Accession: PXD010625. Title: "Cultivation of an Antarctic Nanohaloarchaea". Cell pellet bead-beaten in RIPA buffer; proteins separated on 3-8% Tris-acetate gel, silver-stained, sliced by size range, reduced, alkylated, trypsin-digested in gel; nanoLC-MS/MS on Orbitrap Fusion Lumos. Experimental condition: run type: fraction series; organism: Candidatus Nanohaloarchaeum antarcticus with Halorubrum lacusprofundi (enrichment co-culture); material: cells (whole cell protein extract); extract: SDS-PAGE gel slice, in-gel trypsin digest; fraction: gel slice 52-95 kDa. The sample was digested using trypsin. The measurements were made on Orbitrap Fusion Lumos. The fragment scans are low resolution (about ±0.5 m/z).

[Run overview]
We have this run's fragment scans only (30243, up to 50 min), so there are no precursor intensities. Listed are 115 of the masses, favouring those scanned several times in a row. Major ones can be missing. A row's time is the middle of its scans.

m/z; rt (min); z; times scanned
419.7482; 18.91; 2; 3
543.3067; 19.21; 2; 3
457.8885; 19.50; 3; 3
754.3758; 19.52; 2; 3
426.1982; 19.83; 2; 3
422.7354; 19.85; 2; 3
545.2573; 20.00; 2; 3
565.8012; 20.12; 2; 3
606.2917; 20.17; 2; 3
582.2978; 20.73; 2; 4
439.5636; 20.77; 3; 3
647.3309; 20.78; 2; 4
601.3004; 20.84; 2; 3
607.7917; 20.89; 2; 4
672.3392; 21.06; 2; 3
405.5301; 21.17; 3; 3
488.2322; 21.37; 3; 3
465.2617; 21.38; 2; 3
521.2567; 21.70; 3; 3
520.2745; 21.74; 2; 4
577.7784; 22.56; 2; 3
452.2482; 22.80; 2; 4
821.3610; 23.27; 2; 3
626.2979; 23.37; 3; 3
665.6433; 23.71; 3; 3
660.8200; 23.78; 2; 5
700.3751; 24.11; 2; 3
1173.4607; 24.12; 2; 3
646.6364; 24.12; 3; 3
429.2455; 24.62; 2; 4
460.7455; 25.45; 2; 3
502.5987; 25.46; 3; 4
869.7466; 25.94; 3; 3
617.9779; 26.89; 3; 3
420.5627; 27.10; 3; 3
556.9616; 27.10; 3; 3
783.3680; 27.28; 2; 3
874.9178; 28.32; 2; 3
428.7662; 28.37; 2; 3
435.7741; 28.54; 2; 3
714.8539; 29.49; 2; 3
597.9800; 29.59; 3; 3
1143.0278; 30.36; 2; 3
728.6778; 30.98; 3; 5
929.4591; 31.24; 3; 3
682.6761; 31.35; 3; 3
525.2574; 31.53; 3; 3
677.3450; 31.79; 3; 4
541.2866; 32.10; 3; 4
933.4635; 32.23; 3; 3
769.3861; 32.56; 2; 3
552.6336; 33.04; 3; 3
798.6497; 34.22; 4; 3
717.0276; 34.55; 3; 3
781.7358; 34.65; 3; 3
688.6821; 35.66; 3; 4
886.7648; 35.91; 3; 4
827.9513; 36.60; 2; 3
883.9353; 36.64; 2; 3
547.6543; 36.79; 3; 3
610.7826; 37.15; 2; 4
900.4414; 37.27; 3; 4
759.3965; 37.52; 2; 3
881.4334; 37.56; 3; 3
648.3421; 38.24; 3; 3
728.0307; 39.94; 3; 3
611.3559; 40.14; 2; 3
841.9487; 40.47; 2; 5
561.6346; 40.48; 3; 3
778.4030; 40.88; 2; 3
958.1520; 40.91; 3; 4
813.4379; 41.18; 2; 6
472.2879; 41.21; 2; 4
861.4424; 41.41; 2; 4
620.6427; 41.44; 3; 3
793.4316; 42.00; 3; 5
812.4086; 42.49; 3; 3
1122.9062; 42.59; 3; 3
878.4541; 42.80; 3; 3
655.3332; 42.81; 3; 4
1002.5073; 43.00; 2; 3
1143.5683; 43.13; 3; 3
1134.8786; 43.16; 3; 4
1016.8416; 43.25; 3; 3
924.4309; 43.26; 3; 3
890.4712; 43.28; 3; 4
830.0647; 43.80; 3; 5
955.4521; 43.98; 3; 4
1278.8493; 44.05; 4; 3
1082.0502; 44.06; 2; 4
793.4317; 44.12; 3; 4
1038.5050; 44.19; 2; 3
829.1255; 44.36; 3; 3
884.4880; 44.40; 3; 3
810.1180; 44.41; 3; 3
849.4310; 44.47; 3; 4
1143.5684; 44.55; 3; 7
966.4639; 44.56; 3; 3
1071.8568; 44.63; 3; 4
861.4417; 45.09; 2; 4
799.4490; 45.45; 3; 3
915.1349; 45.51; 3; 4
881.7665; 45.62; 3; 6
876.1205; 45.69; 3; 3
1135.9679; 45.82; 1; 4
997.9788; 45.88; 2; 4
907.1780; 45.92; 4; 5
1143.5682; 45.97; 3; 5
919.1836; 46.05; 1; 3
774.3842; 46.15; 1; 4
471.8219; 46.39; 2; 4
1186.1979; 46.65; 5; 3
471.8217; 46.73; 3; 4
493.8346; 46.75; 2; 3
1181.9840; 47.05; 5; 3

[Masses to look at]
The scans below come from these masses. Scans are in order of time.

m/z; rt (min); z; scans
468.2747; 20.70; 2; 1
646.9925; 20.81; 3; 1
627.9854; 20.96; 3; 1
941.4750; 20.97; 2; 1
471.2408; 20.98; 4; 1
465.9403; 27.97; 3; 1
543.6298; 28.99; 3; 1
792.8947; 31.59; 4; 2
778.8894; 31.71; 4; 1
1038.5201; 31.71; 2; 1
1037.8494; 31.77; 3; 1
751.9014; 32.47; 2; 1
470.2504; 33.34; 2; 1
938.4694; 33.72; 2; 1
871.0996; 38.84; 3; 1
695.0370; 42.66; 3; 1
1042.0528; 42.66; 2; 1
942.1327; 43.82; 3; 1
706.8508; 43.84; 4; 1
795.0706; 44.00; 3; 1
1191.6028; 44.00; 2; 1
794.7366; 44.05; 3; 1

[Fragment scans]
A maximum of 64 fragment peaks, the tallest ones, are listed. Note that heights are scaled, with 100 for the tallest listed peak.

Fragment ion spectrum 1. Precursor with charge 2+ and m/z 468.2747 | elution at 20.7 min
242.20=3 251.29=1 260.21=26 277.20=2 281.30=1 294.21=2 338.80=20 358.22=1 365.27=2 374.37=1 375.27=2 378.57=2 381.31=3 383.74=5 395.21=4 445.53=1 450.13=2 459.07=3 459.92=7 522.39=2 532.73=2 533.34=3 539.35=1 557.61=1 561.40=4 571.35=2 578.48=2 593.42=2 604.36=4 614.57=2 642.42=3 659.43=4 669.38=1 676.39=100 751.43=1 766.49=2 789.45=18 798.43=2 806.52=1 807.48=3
Interpreted peaks: 676.39 [b6] | 260.21 [y2] | 338.80 [b6++] | 789.45 [b7] | 395.21 [b7++] | 561.40 [b5] | 659.43 [b6-NH3] | 533.34 [a5] | 642.42 [y6] | 242.20 [y2-H2O] | 294.21 [b2] | 375.27 [y3]
Peptide call: HRAPVDIK (99%)

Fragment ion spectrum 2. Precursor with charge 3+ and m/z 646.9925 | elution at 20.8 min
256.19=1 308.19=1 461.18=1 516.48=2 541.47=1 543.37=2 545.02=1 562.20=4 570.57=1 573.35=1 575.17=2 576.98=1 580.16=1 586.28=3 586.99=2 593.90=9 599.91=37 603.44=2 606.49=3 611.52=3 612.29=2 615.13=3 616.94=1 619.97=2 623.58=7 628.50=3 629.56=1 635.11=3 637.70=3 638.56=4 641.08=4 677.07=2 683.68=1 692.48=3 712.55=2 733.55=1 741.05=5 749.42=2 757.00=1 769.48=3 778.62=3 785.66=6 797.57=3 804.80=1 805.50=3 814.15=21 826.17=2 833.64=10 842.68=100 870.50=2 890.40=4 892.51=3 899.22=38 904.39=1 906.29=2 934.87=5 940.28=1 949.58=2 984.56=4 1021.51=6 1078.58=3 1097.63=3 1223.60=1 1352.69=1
Interpreted peaks: 842.68 [y15++] | 899.22 [y16++] | 599.91 [y16+++] | 814.15 [y14++] | 833.64 [y15-H2O++] | 593.90 [y16-H2O+++] | 623.58 [y17+++] | 785.66 [y13++] | 641.08 [precursor-H2O+++] | 562.20 [y15+++] | 635.11 [y10++] | 692.48 [y11++] | 870.50 [y7]
Peptide call: AALGGGEDRIESQH[Carbamidomethyl]EKGK (55%)

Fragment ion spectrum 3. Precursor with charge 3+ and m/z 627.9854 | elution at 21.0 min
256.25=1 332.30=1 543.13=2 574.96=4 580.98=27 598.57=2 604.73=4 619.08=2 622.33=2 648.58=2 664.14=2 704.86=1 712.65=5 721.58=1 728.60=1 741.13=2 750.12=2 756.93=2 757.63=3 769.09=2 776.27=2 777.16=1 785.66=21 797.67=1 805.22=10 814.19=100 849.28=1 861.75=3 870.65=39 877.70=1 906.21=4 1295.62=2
Interpreted peaks: 814.19 [y15++] | 870.65 [y16++] | 580.98 [y16+++] | 785.66 [y14++] | 805.22 [y15-H2O++] | 906.21 [y17++] | 622.33 [precursor-H2O+++] | 664.14 [y11++] | 756.93 [y13++] | 543.13 [y15+++]
Peptide call: AALGGGEDRIESQHEKGK (99%)

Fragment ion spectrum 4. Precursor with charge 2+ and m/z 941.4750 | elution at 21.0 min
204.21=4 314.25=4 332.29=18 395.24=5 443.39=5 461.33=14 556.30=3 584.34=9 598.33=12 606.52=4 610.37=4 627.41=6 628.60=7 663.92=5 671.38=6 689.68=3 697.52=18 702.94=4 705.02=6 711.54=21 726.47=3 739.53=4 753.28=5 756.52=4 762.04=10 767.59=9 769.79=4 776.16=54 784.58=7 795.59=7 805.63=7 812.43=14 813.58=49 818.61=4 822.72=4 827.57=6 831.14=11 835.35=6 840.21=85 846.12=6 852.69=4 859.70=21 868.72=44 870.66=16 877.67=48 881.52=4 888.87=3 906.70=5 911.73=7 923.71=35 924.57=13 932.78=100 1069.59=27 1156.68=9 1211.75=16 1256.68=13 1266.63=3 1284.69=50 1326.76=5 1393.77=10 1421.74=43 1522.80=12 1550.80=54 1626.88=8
Interpreted peaks: 932.78 [precursor-H2O++] | 840.21 [b16++] | 1550.80 [b15] | 776.16 [b15++] | 1284.69 [b13] | 813.58 [y7] | 868.72 [b17++] | 1421.74 [b14] | 1069.59 [b11] | 859.70 [b17-H2O++] | 711.54 [b14++] | 332.29 [y3] | 870.66 [y16++] | 1211.75 [y10] | 461.33 [y4] | 1256.68 [a13] | 598.33 [y5] | 1522.80 [a15] | 831.14 [b16-H2O++] | 1393.77 [a14] | 1156.68 [b12] | 1626.88 [y15] | 795.59 [y7-H2O] | 827.57 [b9] | 671.38 [b8] | 1326.76 [y11] | 443.39 [y4-H2O] | 663.92 [y11++] | 606.52 [y10++] | 314.25 [y3-H2O] | 204.21 [y2] | 1266.63 [b13-H2O] | 556.30 [b7] | 726.47 [y6]
Peptide call: AALGGGEDRIESQHEKGK (99%)

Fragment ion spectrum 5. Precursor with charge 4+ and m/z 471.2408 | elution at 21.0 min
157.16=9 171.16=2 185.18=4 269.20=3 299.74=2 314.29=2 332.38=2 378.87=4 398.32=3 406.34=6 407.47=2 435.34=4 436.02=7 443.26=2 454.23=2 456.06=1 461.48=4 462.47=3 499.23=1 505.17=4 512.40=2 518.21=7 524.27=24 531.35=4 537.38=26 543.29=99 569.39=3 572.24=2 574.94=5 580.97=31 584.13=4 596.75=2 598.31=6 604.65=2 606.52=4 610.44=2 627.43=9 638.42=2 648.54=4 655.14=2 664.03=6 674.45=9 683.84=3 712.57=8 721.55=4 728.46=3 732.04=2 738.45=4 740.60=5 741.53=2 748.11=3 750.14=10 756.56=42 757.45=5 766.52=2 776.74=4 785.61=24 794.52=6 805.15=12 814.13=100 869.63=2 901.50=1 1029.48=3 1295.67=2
Same neutral mass as scan 3, at another charge and at about the same time. The peaks in common include scan 3's y11++, y13++, y14++, y15++, y15+++ and y16+++.
Interpreted peaks: 814.13 [y15++] | 543.29 [y15+++] | 756.56 [y13++] | 580.97 [y16+++] | 537.38 [y15-NH3+++ or y15-H2O+++] | 524.27 [y14+++] | 785.61 [y14++] | 805.15 [y15-H2O++] | 157.16 [b4++] | 598.31 [y5] | 664.03 [y11++] | 606.52 [y10++] | 728.46 [y12++] | 332.38 [y3]
Peptide call: AALGGGEDRIESQHEKGK (99%)

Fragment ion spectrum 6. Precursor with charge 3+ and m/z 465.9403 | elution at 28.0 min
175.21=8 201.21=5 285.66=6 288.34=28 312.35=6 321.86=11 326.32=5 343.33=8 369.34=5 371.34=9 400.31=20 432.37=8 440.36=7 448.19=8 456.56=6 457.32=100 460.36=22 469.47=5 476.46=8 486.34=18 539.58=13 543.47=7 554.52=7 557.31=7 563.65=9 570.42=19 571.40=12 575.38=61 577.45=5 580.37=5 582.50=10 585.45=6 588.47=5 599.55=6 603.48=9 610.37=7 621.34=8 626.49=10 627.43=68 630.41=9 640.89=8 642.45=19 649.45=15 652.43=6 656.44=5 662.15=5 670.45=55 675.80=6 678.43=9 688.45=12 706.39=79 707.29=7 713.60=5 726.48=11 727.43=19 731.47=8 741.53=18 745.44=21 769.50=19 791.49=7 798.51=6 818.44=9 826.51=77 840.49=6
Interpreted peaks: 457.32 [y5] | 826.51 [b8] | 627.43 [y7] | 575.38 [b12++] | 670.45 [b6] | 400.31 [y4] | 769.50 [b7] | 570.42 [y6] | 642.45 [a6] | 726.48 [y8] | 343.33 [y3] | 175.21 [y1] | 440.36 [y5-NH3] | 610.37 [y7-NH3] | 652.43 [b6-H2O]
Peptide call: ALRETVVGLGGPAR (99%)

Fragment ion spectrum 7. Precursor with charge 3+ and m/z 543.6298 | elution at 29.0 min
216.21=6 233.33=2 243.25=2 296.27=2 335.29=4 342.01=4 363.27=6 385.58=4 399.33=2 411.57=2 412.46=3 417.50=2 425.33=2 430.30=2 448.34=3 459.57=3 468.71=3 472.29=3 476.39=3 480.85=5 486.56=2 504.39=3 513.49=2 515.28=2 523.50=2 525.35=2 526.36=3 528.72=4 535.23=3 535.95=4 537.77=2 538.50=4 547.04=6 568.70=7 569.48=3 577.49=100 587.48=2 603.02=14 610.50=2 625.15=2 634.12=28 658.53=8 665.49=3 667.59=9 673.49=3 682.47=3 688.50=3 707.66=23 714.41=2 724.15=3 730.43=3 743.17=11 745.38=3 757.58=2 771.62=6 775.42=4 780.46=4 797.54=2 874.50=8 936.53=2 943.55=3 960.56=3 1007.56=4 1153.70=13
Interpreted peaks: 577.49 [y11++] | 634.12 [y12++] | 707.66 [y13++] | 1153.70 [y11] | 743.17 [y14++] | 363.27 [b4] | 216.21 [b3] | 771.62 [y15++] | 730.43 [y7] | 476.39 [b5] | 430.30 [y4-NH3]
Peptide call: SGAFIPGIRPGEQTAK (90%)

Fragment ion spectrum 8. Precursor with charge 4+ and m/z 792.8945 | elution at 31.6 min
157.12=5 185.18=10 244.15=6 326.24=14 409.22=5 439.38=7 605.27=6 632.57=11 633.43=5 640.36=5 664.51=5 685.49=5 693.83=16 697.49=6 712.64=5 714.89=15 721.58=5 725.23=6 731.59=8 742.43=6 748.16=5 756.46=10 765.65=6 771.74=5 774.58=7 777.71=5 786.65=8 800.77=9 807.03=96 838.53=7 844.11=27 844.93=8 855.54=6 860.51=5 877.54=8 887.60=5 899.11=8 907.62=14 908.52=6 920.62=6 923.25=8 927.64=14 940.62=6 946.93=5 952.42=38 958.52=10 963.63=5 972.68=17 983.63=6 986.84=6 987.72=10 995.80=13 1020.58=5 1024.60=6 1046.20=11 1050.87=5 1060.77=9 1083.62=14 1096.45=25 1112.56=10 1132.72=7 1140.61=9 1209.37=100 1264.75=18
Interpreted peaks: none made
Peptide call: unknown

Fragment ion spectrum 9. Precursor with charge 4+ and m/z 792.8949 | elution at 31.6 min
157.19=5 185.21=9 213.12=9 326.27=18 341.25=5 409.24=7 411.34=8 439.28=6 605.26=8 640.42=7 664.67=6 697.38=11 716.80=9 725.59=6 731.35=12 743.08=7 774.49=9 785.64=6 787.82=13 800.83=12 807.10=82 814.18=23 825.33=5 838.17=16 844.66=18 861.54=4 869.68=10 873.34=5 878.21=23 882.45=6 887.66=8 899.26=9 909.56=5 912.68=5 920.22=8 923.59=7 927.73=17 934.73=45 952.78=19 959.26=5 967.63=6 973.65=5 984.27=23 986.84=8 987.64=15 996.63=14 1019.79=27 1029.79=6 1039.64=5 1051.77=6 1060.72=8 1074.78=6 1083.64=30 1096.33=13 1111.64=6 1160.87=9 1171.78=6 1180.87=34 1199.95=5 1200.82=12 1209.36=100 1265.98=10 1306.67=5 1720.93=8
Interpreted peaks: 1209.36 [y22++] | 952.78 [y26+++] | 844.66 [b16++] | 927.73 [y17++] | 1096.33 [y20++] | 731.35 [y20+++] | 800.83 [b15++] | 697.38 [y6] | 1265.98 [y23++] | 1160.87 [y21++] | 185.21 [b2] | 899.26 [y8 or y16++] | 1060.72 [y19++] | 920.22 [y25+++] | 411.34 [b4] | 1111.64 [y10] | 882.45 [y8-NH3] | 664.67 [y18+++] | 1029.79 [b19++]
Peptide call: LAEPDLLPEAEHGEVSRVDLVSDH[Carbamidomethyl]ADAAR (35%); alternatively LAEPDLLPEAEHGEVSRVDLVSDHAD[Carbamidomethyl]AAR (15%); alternatively LAEPDLLPEAEHGEVSRVDLVSD[Carbamidomethyl]HADAAR (15%)
Same sequence; the site is what is uncertain.

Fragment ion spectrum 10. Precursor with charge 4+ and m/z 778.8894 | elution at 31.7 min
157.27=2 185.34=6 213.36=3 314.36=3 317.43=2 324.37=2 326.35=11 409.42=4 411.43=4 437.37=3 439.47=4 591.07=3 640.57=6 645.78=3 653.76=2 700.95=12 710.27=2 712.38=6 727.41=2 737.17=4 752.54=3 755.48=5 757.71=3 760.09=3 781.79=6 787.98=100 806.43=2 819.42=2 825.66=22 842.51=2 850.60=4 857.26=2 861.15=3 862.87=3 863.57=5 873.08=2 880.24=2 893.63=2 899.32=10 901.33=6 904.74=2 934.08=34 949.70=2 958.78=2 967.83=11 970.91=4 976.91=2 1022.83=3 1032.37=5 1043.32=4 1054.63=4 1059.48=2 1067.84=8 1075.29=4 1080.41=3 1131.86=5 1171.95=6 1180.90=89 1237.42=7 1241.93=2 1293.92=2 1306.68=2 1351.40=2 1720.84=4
Interpreted peaks: 1180.90 [y22++] | 967.83 [y18++] | 899.32 [y17++] | 1067.84 [y20++] | 640.57 [y6] | 185.34 [b2] | 1032.37 [y19++] | 755.48 [y7] | 1054.63 [y10] | 411.43 [b4] | 314.36 [b3] | 752.54 [b7] | 1293.92 [y24++] | 317.43 [y3] | 842.51 [y8] | 1351.40 [y25++]
Peptide call: LAEPDLLPEAEHGEVSRVDLVSDHADAAR at M+1 (99%)

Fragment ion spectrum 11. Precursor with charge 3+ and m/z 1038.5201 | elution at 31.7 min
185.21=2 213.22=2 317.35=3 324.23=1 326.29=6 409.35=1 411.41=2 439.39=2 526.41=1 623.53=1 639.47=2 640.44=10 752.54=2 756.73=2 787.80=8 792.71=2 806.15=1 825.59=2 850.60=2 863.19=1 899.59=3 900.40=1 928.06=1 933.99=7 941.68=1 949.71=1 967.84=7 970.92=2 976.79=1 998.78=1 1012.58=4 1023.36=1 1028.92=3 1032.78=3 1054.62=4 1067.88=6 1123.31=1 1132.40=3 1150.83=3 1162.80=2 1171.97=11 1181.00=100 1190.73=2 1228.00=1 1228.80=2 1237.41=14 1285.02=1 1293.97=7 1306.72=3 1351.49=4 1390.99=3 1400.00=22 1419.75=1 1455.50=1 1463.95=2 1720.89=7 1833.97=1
Interpreted peaks: 1181.00 [y22++] | 1400.00 [y26++] | 1237.41 [y23++] | 1171.97 [y22-H2O++] | 640.44 [y6] | 787.80 [y22+++] | 967.84 [y18++] | 1293.97 [y24++] | 1067.88 [y20++] | 1054.62 [y10] | 1351.49 [y25++] | 1390.99 [y26-H2O++] | 1132.40 [y21++] | 317.35 [y3] | 1150.83 [a11] | 639.47 [b6]
Peptide call: LAEPDLLPEAEHGEVSRVDLVSDHADAAR at M+2 (99%)

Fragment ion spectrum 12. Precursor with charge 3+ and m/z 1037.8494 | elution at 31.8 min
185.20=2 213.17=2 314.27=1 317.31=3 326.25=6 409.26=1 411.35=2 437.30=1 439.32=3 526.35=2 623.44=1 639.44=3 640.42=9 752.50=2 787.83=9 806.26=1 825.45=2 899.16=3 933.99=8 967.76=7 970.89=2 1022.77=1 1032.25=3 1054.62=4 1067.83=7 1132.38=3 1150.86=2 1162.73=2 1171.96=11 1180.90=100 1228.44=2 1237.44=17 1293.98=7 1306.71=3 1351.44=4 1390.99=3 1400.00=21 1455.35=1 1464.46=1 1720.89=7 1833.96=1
Interpreted peaks: 1180.90 [y22++] | 1400.00 [y26++] | 1237.44 [y23++] | 1171.96 [y22-H2O++ or y22-NH3++] | 640.42 [y6] | 787.83 [y22+++] | 1293.98 [y24++] | 967.76 [y18++] | 1067.83 [y20++] | 1054.62 [y10] | 1351.44 [y25++] | 1132.38 [y21++] | 1390.99 [y26-H2O++] | 317.31 [y3] | 899.16 [y17++] | 639.44 [b6] | 411.35 [b4] | 752.50 [b7] | 185.20 [b2] | 526.35 [b5] | 314.27 [b3]
Peptide call: LAEPDLLPEAEHGEVSRVDLVSDHADAAR (99%)

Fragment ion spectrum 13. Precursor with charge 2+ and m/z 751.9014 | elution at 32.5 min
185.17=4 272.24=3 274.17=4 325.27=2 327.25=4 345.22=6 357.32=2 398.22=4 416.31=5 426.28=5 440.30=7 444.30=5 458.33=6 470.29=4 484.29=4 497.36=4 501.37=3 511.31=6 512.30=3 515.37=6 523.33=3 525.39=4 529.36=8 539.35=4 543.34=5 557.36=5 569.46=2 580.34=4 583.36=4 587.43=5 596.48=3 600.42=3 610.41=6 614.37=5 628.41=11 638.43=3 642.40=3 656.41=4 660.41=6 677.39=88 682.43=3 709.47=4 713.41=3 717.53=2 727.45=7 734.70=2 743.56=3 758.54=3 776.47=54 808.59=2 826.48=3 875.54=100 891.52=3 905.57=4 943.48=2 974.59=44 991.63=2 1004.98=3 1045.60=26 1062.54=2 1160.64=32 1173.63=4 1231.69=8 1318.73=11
Interpreted peaks: 875.54 [y9] | 677.39 [y7] | 776.47 [y8] | 974.59 [y10] | 1160.64 [y12] | 1045.60 [y11] | 1318.73 [y14] | 628.41 [b7] | 1231.69 [y13] | 529.36 [b6] | 727.45 [b8] | 440.30 [b5-H2O] | 511.31 [b6-H2O] | 610.41 [b7-H2O] | 458.33 [b5] | 709.47 [b8-H2O] | 185.17 [b2] | 580.34 [y6] | 905.57 [b10-H2O] | 272.24 [b3] | 600.42 [a7] | 758.54 [y8-H2O] | 826.48 [b9] | 501.37 [a6] | 523.33 [y5] | 325.27 [b4-H2O] | 808.59 [b9-H2O]
Peptide call: LASADAVVVPGGFGSR (99%)

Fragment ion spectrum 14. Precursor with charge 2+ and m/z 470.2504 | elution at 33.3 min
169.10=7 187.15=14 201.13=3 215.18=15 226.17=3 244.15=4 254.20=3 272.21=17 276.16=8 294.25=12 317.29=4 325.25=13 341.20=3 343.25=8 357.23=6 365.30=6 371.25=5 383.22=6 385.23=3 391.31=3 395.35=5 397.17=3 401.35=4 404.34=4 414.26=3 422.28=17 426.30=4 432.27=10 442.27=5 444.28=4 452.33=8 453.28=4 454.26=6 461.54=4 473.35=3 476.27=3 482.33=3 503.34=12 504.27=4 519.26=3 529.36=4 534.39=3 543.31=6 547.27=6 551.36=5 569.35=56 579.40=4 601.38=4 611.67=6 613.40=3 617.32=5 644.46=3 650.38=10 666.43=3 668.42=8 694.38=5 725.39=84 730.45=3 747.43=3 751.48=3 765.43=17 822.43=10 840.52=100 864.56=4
Interpreted peaks: 840.52 [y8] | 725.39 [y7] | 569.35 [y5] | 422.28 [y4] | 272.21 [b3] | 765.43 [a8] | 215.18 [b2] | 187.15 [a2] | 294.25 [y2] | 822.43 [y8-H2O] | 650.38 [y6-H2O] | 343.25 [a4] | 668.42 [y6] | 365.30 [y3] | 371.25 [b4] | 551.36 [y5-H2O] | 244.15 [a3] | 254.20 [b3-H2O]
Peptide call: VDGVFGAFK (99%)

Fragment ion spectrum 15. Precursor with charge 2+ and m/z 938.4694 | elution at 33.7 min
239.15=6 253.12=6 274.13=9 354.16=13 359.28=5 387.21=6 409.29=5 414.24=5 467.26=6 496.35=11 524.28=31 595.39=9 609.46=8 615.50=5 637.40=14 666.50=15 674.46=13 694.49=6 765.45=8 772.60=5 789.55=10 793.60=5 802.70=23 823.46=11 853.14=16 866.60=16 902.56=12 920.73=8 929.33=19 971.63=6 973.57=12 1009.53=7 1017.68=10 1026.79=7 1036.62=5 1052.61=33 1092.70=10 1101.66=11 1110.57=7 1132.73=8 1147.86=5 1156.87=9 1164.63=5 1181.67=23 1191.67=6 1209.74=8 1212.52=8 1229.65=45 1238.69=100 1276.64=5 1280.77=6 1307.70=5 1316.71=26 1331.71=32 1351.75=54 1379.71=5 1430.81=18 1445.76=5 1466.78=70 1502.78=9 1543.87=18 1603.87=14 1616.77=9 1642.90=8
Interpreted peaks: 1238.69 [y11] | 1466.78 [y13] | 1351.75 [y12] | 1052.61 [y9] | 524.28 [b5] | 1181.67 [y10] | 802.70 [y14++] | 929.33 [precursor-H2O++] | 866.60 [y8] | 853.14 [y15++] | 666.50 [y6] | 1603.87 [y14] | 637.40 [b6] | 902.56 [y16++] | 823.46 [b8] | 496.35 [y4] | 1092.70 [b10-H2O] | 595.39 [y5] | 609.46 [a6] | 1209.74 [b11] | 765.45 [y7] | 1009.53 [b9] | 1110.57 [b10] | 1191.67 [b11-H2O] | 1280.77 [b12] | 694.49 [b7] | 793.60 [y14-H2O++] | 1164.63 [y10-NH3] | 409.29 [b4] | 1379.71 [b13]
Peptide call: AVTHDIGEWTVAVTYGR at M+1 (90%)

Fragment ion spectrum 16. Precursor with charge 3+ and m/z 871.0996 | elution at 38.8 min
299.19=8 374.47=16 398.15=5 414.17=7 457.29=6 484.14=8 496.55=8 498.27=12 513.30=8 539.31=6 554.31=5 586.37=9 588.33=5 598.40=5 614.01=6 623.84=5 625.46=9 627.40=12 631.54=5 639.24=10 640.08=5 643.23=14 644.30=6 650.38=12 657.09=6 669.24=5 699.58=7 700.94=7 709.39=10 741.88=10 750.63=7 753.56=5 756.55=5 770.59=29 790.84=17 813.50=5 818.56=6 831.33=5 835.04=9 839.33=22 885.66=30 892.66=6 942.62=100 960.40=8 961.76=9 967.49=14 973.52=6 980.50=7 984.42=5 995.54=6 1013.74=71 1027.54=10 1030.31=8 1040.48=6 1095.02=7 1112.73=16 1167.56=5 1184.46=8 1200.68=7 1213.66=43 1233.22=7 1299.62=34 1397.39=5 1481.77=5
Interpreted peaks: 942.62 [y10] | 1013.74 [y11 or b22++] | 1213.66 [y13 or y25++] | 1299.62 [b14] | 885.66 [y9] | 770.59 [y8] | 790.84 [b17-H2O++] | 1112.73 [y12] | 374.47 [y4] | 643.23 [b8] | 650.38 [b14++] | 1027.54 [a12] | 625.46 [b8-H2O] | 586.37 [y6] | 1184.46 [b13] | 750.63 [b16++] | 1233.22 [y26-H2O++] | 699.58 [y7] | 644.30 [b8 iso1] | 657.09 [y14++] | 753.56 [y8-NH3] | 554.31 [b7-H2O] | 984.42 [b11] | 1481.77 [b16-H2O]
Peptide call: AGGETVGAPEDAEDVTVAGDALLVAAGR (90%)

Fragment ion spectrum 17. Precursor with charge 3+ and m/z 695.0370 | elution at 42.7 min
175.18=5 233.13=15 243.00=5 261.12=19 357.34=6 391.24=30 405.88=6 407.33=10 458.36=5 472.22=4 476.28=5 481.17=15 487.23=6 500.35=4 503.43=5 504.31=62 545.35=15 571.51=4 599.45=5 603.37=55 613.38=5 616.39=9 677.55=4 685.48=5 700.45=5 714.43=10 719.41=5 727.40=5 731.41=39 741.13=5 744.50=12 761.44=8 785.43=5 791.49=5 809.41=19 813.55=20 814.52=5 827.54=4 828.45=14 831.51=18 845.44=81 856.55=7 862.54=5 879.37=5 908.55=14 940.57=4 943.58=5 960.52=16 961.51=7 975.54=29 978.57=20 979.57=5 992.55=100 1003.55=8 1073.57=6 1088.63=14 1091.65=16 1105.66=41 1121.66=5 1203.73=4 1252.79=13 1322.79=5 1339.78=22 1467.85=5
Interpreted peaks: 992.55 [y8] | 845.44 [y7] | 504.31 [y4] | 603.37 [y5] | 1105.66 [y9] | 731.41 [y6] | 391.24 [y3] | 975.54 [y8-NH3] | 1339.78 [y11] | 978.57 [b9] | 813.55 [b8-H2O] | 261.12 [b2] | 831.51 [b8] | 960.52 [b9-H2O] | 1091.65 [b10] | 233.13 [a2] | 545.35 [b5] | 1088.63 [y9-NH3] | 828.45 [y7-NH3] | 1252.79 [y10] | 744.50 [b7] | 714.43 [y6-NH3] | 616.39 [b6] | 487.23 [y4-NH3] | 1073.57 [b10-H2O] | 1322.79 [y11-NH3] | 1467.85 [y12] | 727.40 [b7-NH3] | 741.13 [b13++] | 175.18 [y1] | 979.57 [b9 iso1] | 599.45 [b6-NH3] | 862.54 [y15++] | 827.54 [y7-H2O]
Peptide call: LFVNAAQSFLFNQVLSER (99%)

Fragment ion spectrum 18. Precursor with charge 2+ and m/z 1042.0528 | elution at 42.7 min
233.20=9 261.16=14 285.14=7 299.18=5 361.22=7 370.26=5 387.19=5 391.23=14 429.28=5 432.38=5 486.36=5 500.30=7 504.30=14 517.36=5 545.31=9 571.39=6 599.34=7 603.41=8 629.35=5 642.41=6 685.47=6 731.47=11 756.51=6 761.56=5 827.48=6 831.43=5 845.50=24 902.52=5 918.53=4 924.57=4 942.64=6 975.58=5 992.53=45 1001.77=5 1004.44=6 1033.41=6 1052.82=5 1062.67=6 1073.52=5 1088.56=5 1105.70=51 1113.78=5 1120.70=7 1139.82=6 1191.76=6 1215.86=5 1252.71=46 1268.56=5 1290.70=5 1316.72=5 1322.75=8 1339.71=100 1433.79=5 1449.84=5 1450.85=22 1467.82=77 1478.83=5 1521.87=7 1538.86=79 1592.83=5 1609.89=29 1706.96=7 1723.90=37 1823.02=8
The same neutral mass as scan 17, at another charge and at about the same time. The peaks in common include that scan's y5, y6, y7, y8, y9, y10, y11 and y12.
Interpreted peaks: 1339.71 [y11] | 1538.86 [y13] | 1467.82 [y12] | 1105.70 [y9] | 1252.71 [y10] | 992.53 [y8] | 1723.90 [y15] | 1609.89 [y14] | 845.50 [y7] | 1450.85 [y12-NH3] | 391.23 [y3] | 504.30 [y4] | 261.16 [b2] | 731.47 [y6] | 545.31 [b5] | 233.20 [a2] | 1823.02 [y16] | 603.41 [y5] | 1322.75 [y11-NH3] | 1706.96 [y15-NH3] | 1521.87 [y13-NH3] | 599.34 [b6-NH3] | 827.48 [y7-H2O] | 1592.83 [y14-NH3] | 831.43 [b8] | 975.58 [y8-NH3] | 517.36 [a5] | 1088.56 [y9-NH3] | 1449.84 [y12-H2O] | 486.36 [y4-H2O]
Peptide call: LFVNAAQSFLFNQVLSER (99%)

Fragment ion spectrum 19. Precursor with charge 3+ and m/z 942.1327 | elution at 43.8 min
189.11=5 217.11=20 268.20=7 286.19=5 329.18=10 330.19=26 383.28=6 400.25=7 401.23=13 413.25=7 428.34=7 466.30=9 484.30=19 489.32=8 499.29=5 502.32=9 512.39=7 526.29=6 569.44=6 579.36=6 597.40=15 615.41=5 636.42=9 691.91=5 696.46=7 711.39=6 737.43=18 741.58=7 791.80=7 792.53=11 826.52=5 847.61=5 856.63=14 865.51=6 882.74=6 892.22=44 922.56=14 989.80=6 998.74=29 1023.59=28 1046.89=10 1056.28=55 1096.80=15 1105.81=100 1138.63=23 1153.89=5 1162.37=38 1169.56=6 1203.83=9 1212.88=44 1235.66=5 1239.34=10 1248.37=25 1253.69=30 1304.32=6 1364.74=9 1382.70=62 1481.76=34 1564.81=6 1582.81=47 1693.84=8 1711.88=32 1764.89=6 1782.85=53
Interpreted peaks: 1105.81 [y21++] | 1382.70 [y13] | 1056.28 [y20++] | 1782.85 [y17] | 1582.81 [y15] | 892.22 [y17++] | 1212.88 [y23++] | 1162.37 [y22++] | 1481.76 [y14] | 1711.88 [y16] | 1253.69 [y12] | 998.74 [y19++] | 1023.59 [y10] | 330.19 [b3] | 1248.37 [y24++] | 1138.63 [y11] | 217.11 [b2] | 484.30 [b5-H2O] | 737.43 [y7] | 1096.80 [y21-H2O++] | 597.40 [b6-H2O] | 922.56 [y9] | 856.63 [y16++] | 401.23 [b4] | 1239.34 [y24-H2O++] | 636.42 [y6] | 502.32 [b5] | 1364.74 [y13-H2O] | 1203.83 [y23-H2O++] | 1693.84 [y16-H2O] | 489.32 [y5] | 741.58 [y14++] | 791.80 [y15++] | 696.46 [b7-H2O] | 512.39 [y10++] | 383.28 [b4-H2O] | 1764.89 [y17-H2O] | 865.51 [y8] | 1564.81 [y15-H2O] | 189.11 [a2] | 691.91 [y13++] | 1235.66 [y12-H2O] | 615.41 [b6]
Peptide call: SELATIVDNVAETVEDDTGKTFGGTVR (99%)

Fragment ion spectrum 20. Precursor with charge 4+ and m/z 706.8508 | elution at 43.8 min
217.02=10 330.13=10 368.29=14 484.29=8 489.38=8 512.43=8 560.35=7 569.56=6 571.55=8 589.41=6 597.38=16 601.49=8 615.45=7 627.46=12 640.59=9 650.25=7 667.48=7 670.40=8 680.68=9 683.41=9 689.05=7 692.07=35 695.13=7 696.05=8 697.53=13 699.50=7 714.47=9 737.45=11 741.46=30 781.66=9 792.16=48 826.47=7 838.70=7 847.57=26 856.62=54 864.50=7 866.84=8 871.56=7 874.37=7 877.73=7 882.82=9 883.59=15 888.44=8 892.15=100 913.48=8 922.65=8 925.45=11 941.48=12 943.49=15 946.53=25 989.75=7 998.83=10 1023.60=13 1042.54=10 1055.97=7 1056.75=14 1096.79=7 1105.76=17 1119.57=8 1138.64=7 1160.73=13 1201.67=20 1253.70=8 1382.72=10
The same neutral mass as scan 19, in a different charge state and at about the same time. The peaks in common include that scan's y13++, y14++, y15++, y16++, y17++, y19++, y20++ and y21++.
Interpreted peaks: 892.15 [y17++] | 856.62 [y16++] | 792.16 [y15++] | 692.07 [y13++] | 741.46 [y14++] | 847.57 [y16-H2O++ or y8-H2O] | 1105.76 [y21++] | 597.38 [b6-H2O] | 943.49 [b9] | 1023.60 [y10] | 627.46 [y12++] | 941.48 [y18++] | 737.45 [y7] | 925.45 [b9-H2O] | 1382.72 [y13] | 1042.54 [b10] | 330.13 [b3] | 217.02 [b2] | 998.83 [y19++] | 714.47 [b7] | 484.29 [b5-H2O] | 1253.70 [y12] | 512.43 [y10++] | 922.65 [y9] | 571.55 [y16+++] | 489.38 [y5] | 913.48 [y26+++] | 615.45 [b6] | 1055.97 [y20++] | 1138.64 [y11]
Peptide call: SELATIVDNVAETVEDDTGKTFGGTVR (99%)

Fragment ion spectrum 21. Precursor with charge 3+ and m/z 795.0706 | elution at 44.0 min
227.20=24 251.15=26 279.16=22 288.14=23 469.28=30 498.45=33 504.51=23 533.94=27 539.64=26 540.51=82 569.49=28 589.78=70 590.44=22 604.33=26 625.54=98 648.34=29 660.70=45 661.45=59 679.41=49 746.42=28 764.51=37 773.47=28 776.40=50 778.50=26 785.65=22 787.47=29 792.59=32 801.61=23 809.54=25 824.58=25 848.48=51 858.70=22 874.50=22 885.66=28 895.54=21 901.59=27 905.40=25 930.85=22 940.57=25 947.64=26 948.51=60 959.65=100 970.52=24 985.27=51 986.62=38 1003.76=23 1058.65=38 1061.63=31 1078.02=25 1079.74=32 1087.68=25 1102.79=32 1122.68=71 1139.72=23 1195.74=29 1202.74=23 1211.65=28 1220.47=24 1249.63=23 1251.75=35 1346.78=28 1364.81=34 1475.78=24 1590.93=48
Interpreted peaks: 959.65 [y9] | 1122.68 [y10] | 679.41 [b6] | 1590.93 [y14] | 764.51 [a7] | 1251.75 [y11] | 1364.81 [y12] | 792.59 [b7] | 885.66 [y8-NH3] | 569.49 [y5-H2O] | 1346.78 [y12-H2O] | 251.15 [a2] | 801.61 [y7] | 279.16 [b2]
Peptide call: DYLSEAIPELEYGTDVIIDVK at M+1 (90%)

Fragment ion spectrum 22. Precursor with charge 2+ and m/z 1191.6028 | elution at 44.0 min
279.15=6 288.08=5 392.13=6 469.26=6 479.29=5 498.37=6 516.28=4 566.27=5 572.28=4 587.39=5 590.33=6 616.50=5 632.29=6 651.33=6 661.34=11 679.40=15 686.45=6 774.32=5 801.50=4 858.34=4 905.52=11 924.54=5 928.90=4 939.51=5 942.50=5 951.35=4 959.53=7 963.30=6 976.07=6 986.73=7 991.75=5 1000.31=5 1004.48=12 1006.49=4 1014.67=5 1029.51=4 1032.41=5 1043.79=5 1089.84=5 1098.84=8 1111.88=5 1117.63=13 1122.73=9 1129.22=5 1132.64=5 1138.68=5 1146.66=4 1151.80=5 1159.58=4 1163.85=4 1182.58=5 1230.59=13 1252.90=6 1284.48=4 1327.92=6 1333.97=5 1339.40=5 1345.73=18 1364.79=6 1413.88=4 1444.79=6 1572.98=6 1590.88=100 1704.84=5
Interpreted peaks: 1590.88 [y14] | 679.40 [b6] | 661.34 [b6-H2O] | 1122.73 [y10] | 959.53 [y9] | 392.13 [b3] | 279.15 [b2] | 1364.79 [y12] | 590.33 [b5-H2O] | 1572.98 [y14-H2O] | 686.45 [y6] | 651.33 [a6] | 479.29 [b4] | 587.39 [y5] | 774.32 [b7-H2O] | 942.50 [y9-NH3] | 801.50 [y7]
Peptide call: DYLSEAIPELEYGTDVIIDVK (99%)

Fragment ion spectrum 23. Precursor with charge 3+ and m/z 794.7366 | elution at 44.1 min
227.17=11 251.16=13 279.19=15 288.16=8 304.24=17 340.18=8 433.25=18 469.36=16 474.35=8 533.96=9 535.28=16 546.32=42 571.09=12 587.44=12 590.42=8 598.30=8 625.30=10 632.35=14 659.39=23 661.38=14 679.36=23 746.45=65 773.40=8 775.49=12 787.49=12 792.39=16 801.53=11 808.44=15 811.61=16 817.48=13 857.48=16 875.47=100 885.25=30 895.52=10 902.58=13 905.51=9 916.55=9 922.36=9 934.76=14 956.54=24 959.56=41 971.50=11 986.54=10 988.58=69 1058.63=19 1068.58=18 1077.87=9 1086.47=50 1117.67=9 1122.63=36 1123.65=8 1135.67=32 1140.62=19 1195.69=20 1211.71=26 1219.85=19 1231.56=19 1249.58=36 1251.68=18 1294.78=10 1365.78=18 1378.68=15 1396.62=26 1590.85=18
The same neutral mass as scan 22, in a different charge state and at about the same time. Shared peaks include scan 22's b2, b6, y5, y7, y9, y10 and y14.
Interpreted peaks: 959.56 [y9] | 1122.63 [y10] | 679.36 [b6] | 1590.85 [y14] | 1251.68 [y11] | 792.39 [b7] | 279.19 [b2] | 661.38 [b6-H2O] | 251.16 [a2] | 902.58 [y8] | 587.44 [y5] | 801.53 [y7] | 474.35 [y4] | 1123.65 [y10 iso1] | 590.42 [b5-H2O]
Peptide call: DYLSEAIPELEYGTDVIIDVK (99%)

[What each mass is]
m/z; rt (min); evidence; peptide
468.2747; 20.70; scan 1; HRAPVDIK
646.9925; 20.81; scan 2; AALGGGEDRIESQH[Carbamidomethyl]EKGK (uncertain)
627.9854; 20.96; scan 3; AALGGGEDRIESQHEKGK
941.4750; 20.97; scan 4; AALGGGEDRIESQHEKGK
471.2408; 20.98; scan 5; AALGGGEDRIESQHEKGK
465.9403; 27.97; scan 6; ALRETVVGLGGPAR
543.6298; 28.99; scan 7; SGAFIPGIRPGEQTAK
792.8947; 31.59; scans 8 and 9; LAEPDLLPEAEHGEVSRVDLVSDH[Carbamidomethyl]ADAAR (only a guess)
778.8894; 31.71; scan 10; LAEPDLLPEAEHGEVSRVDLVSDHADAAR at M+1
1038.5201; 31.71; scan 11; LAEPDLLPEAEHGEVSRVDLVSDHADAAR at M+2
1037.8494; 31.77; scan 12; LAEPDLLPEAEHGEVSRVDLVSDHADAAR
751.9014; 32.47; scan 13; LASADAVVVPGGFGSR
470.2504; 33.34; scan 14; VDGVFGAFK
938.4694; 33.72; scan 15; AVTHDIGEWTVAVTYGR at M+1
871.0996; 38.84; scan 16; AGGETVGAPEDAEDVTVAGDALLVAAGR
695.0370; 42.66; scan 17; LFVNAAQSFLFNQVLSER
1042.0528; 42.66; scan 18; LFVNAAQSFLFNQVLSER
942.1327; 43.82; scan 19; SELATIVDNVAETVEDDTGKTFGGTVR
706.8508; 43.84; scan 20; SELATIVDNVAETVEDDTGKTFGGTVR
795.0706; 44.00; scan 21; DYLSEAIPELEYGTDVIIDVK at M+1
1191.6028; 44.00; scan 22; DYLSEAIPELEYGTDVIIDVK
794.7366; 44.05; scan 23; DYLSEAIPELEYGTDVIIDVK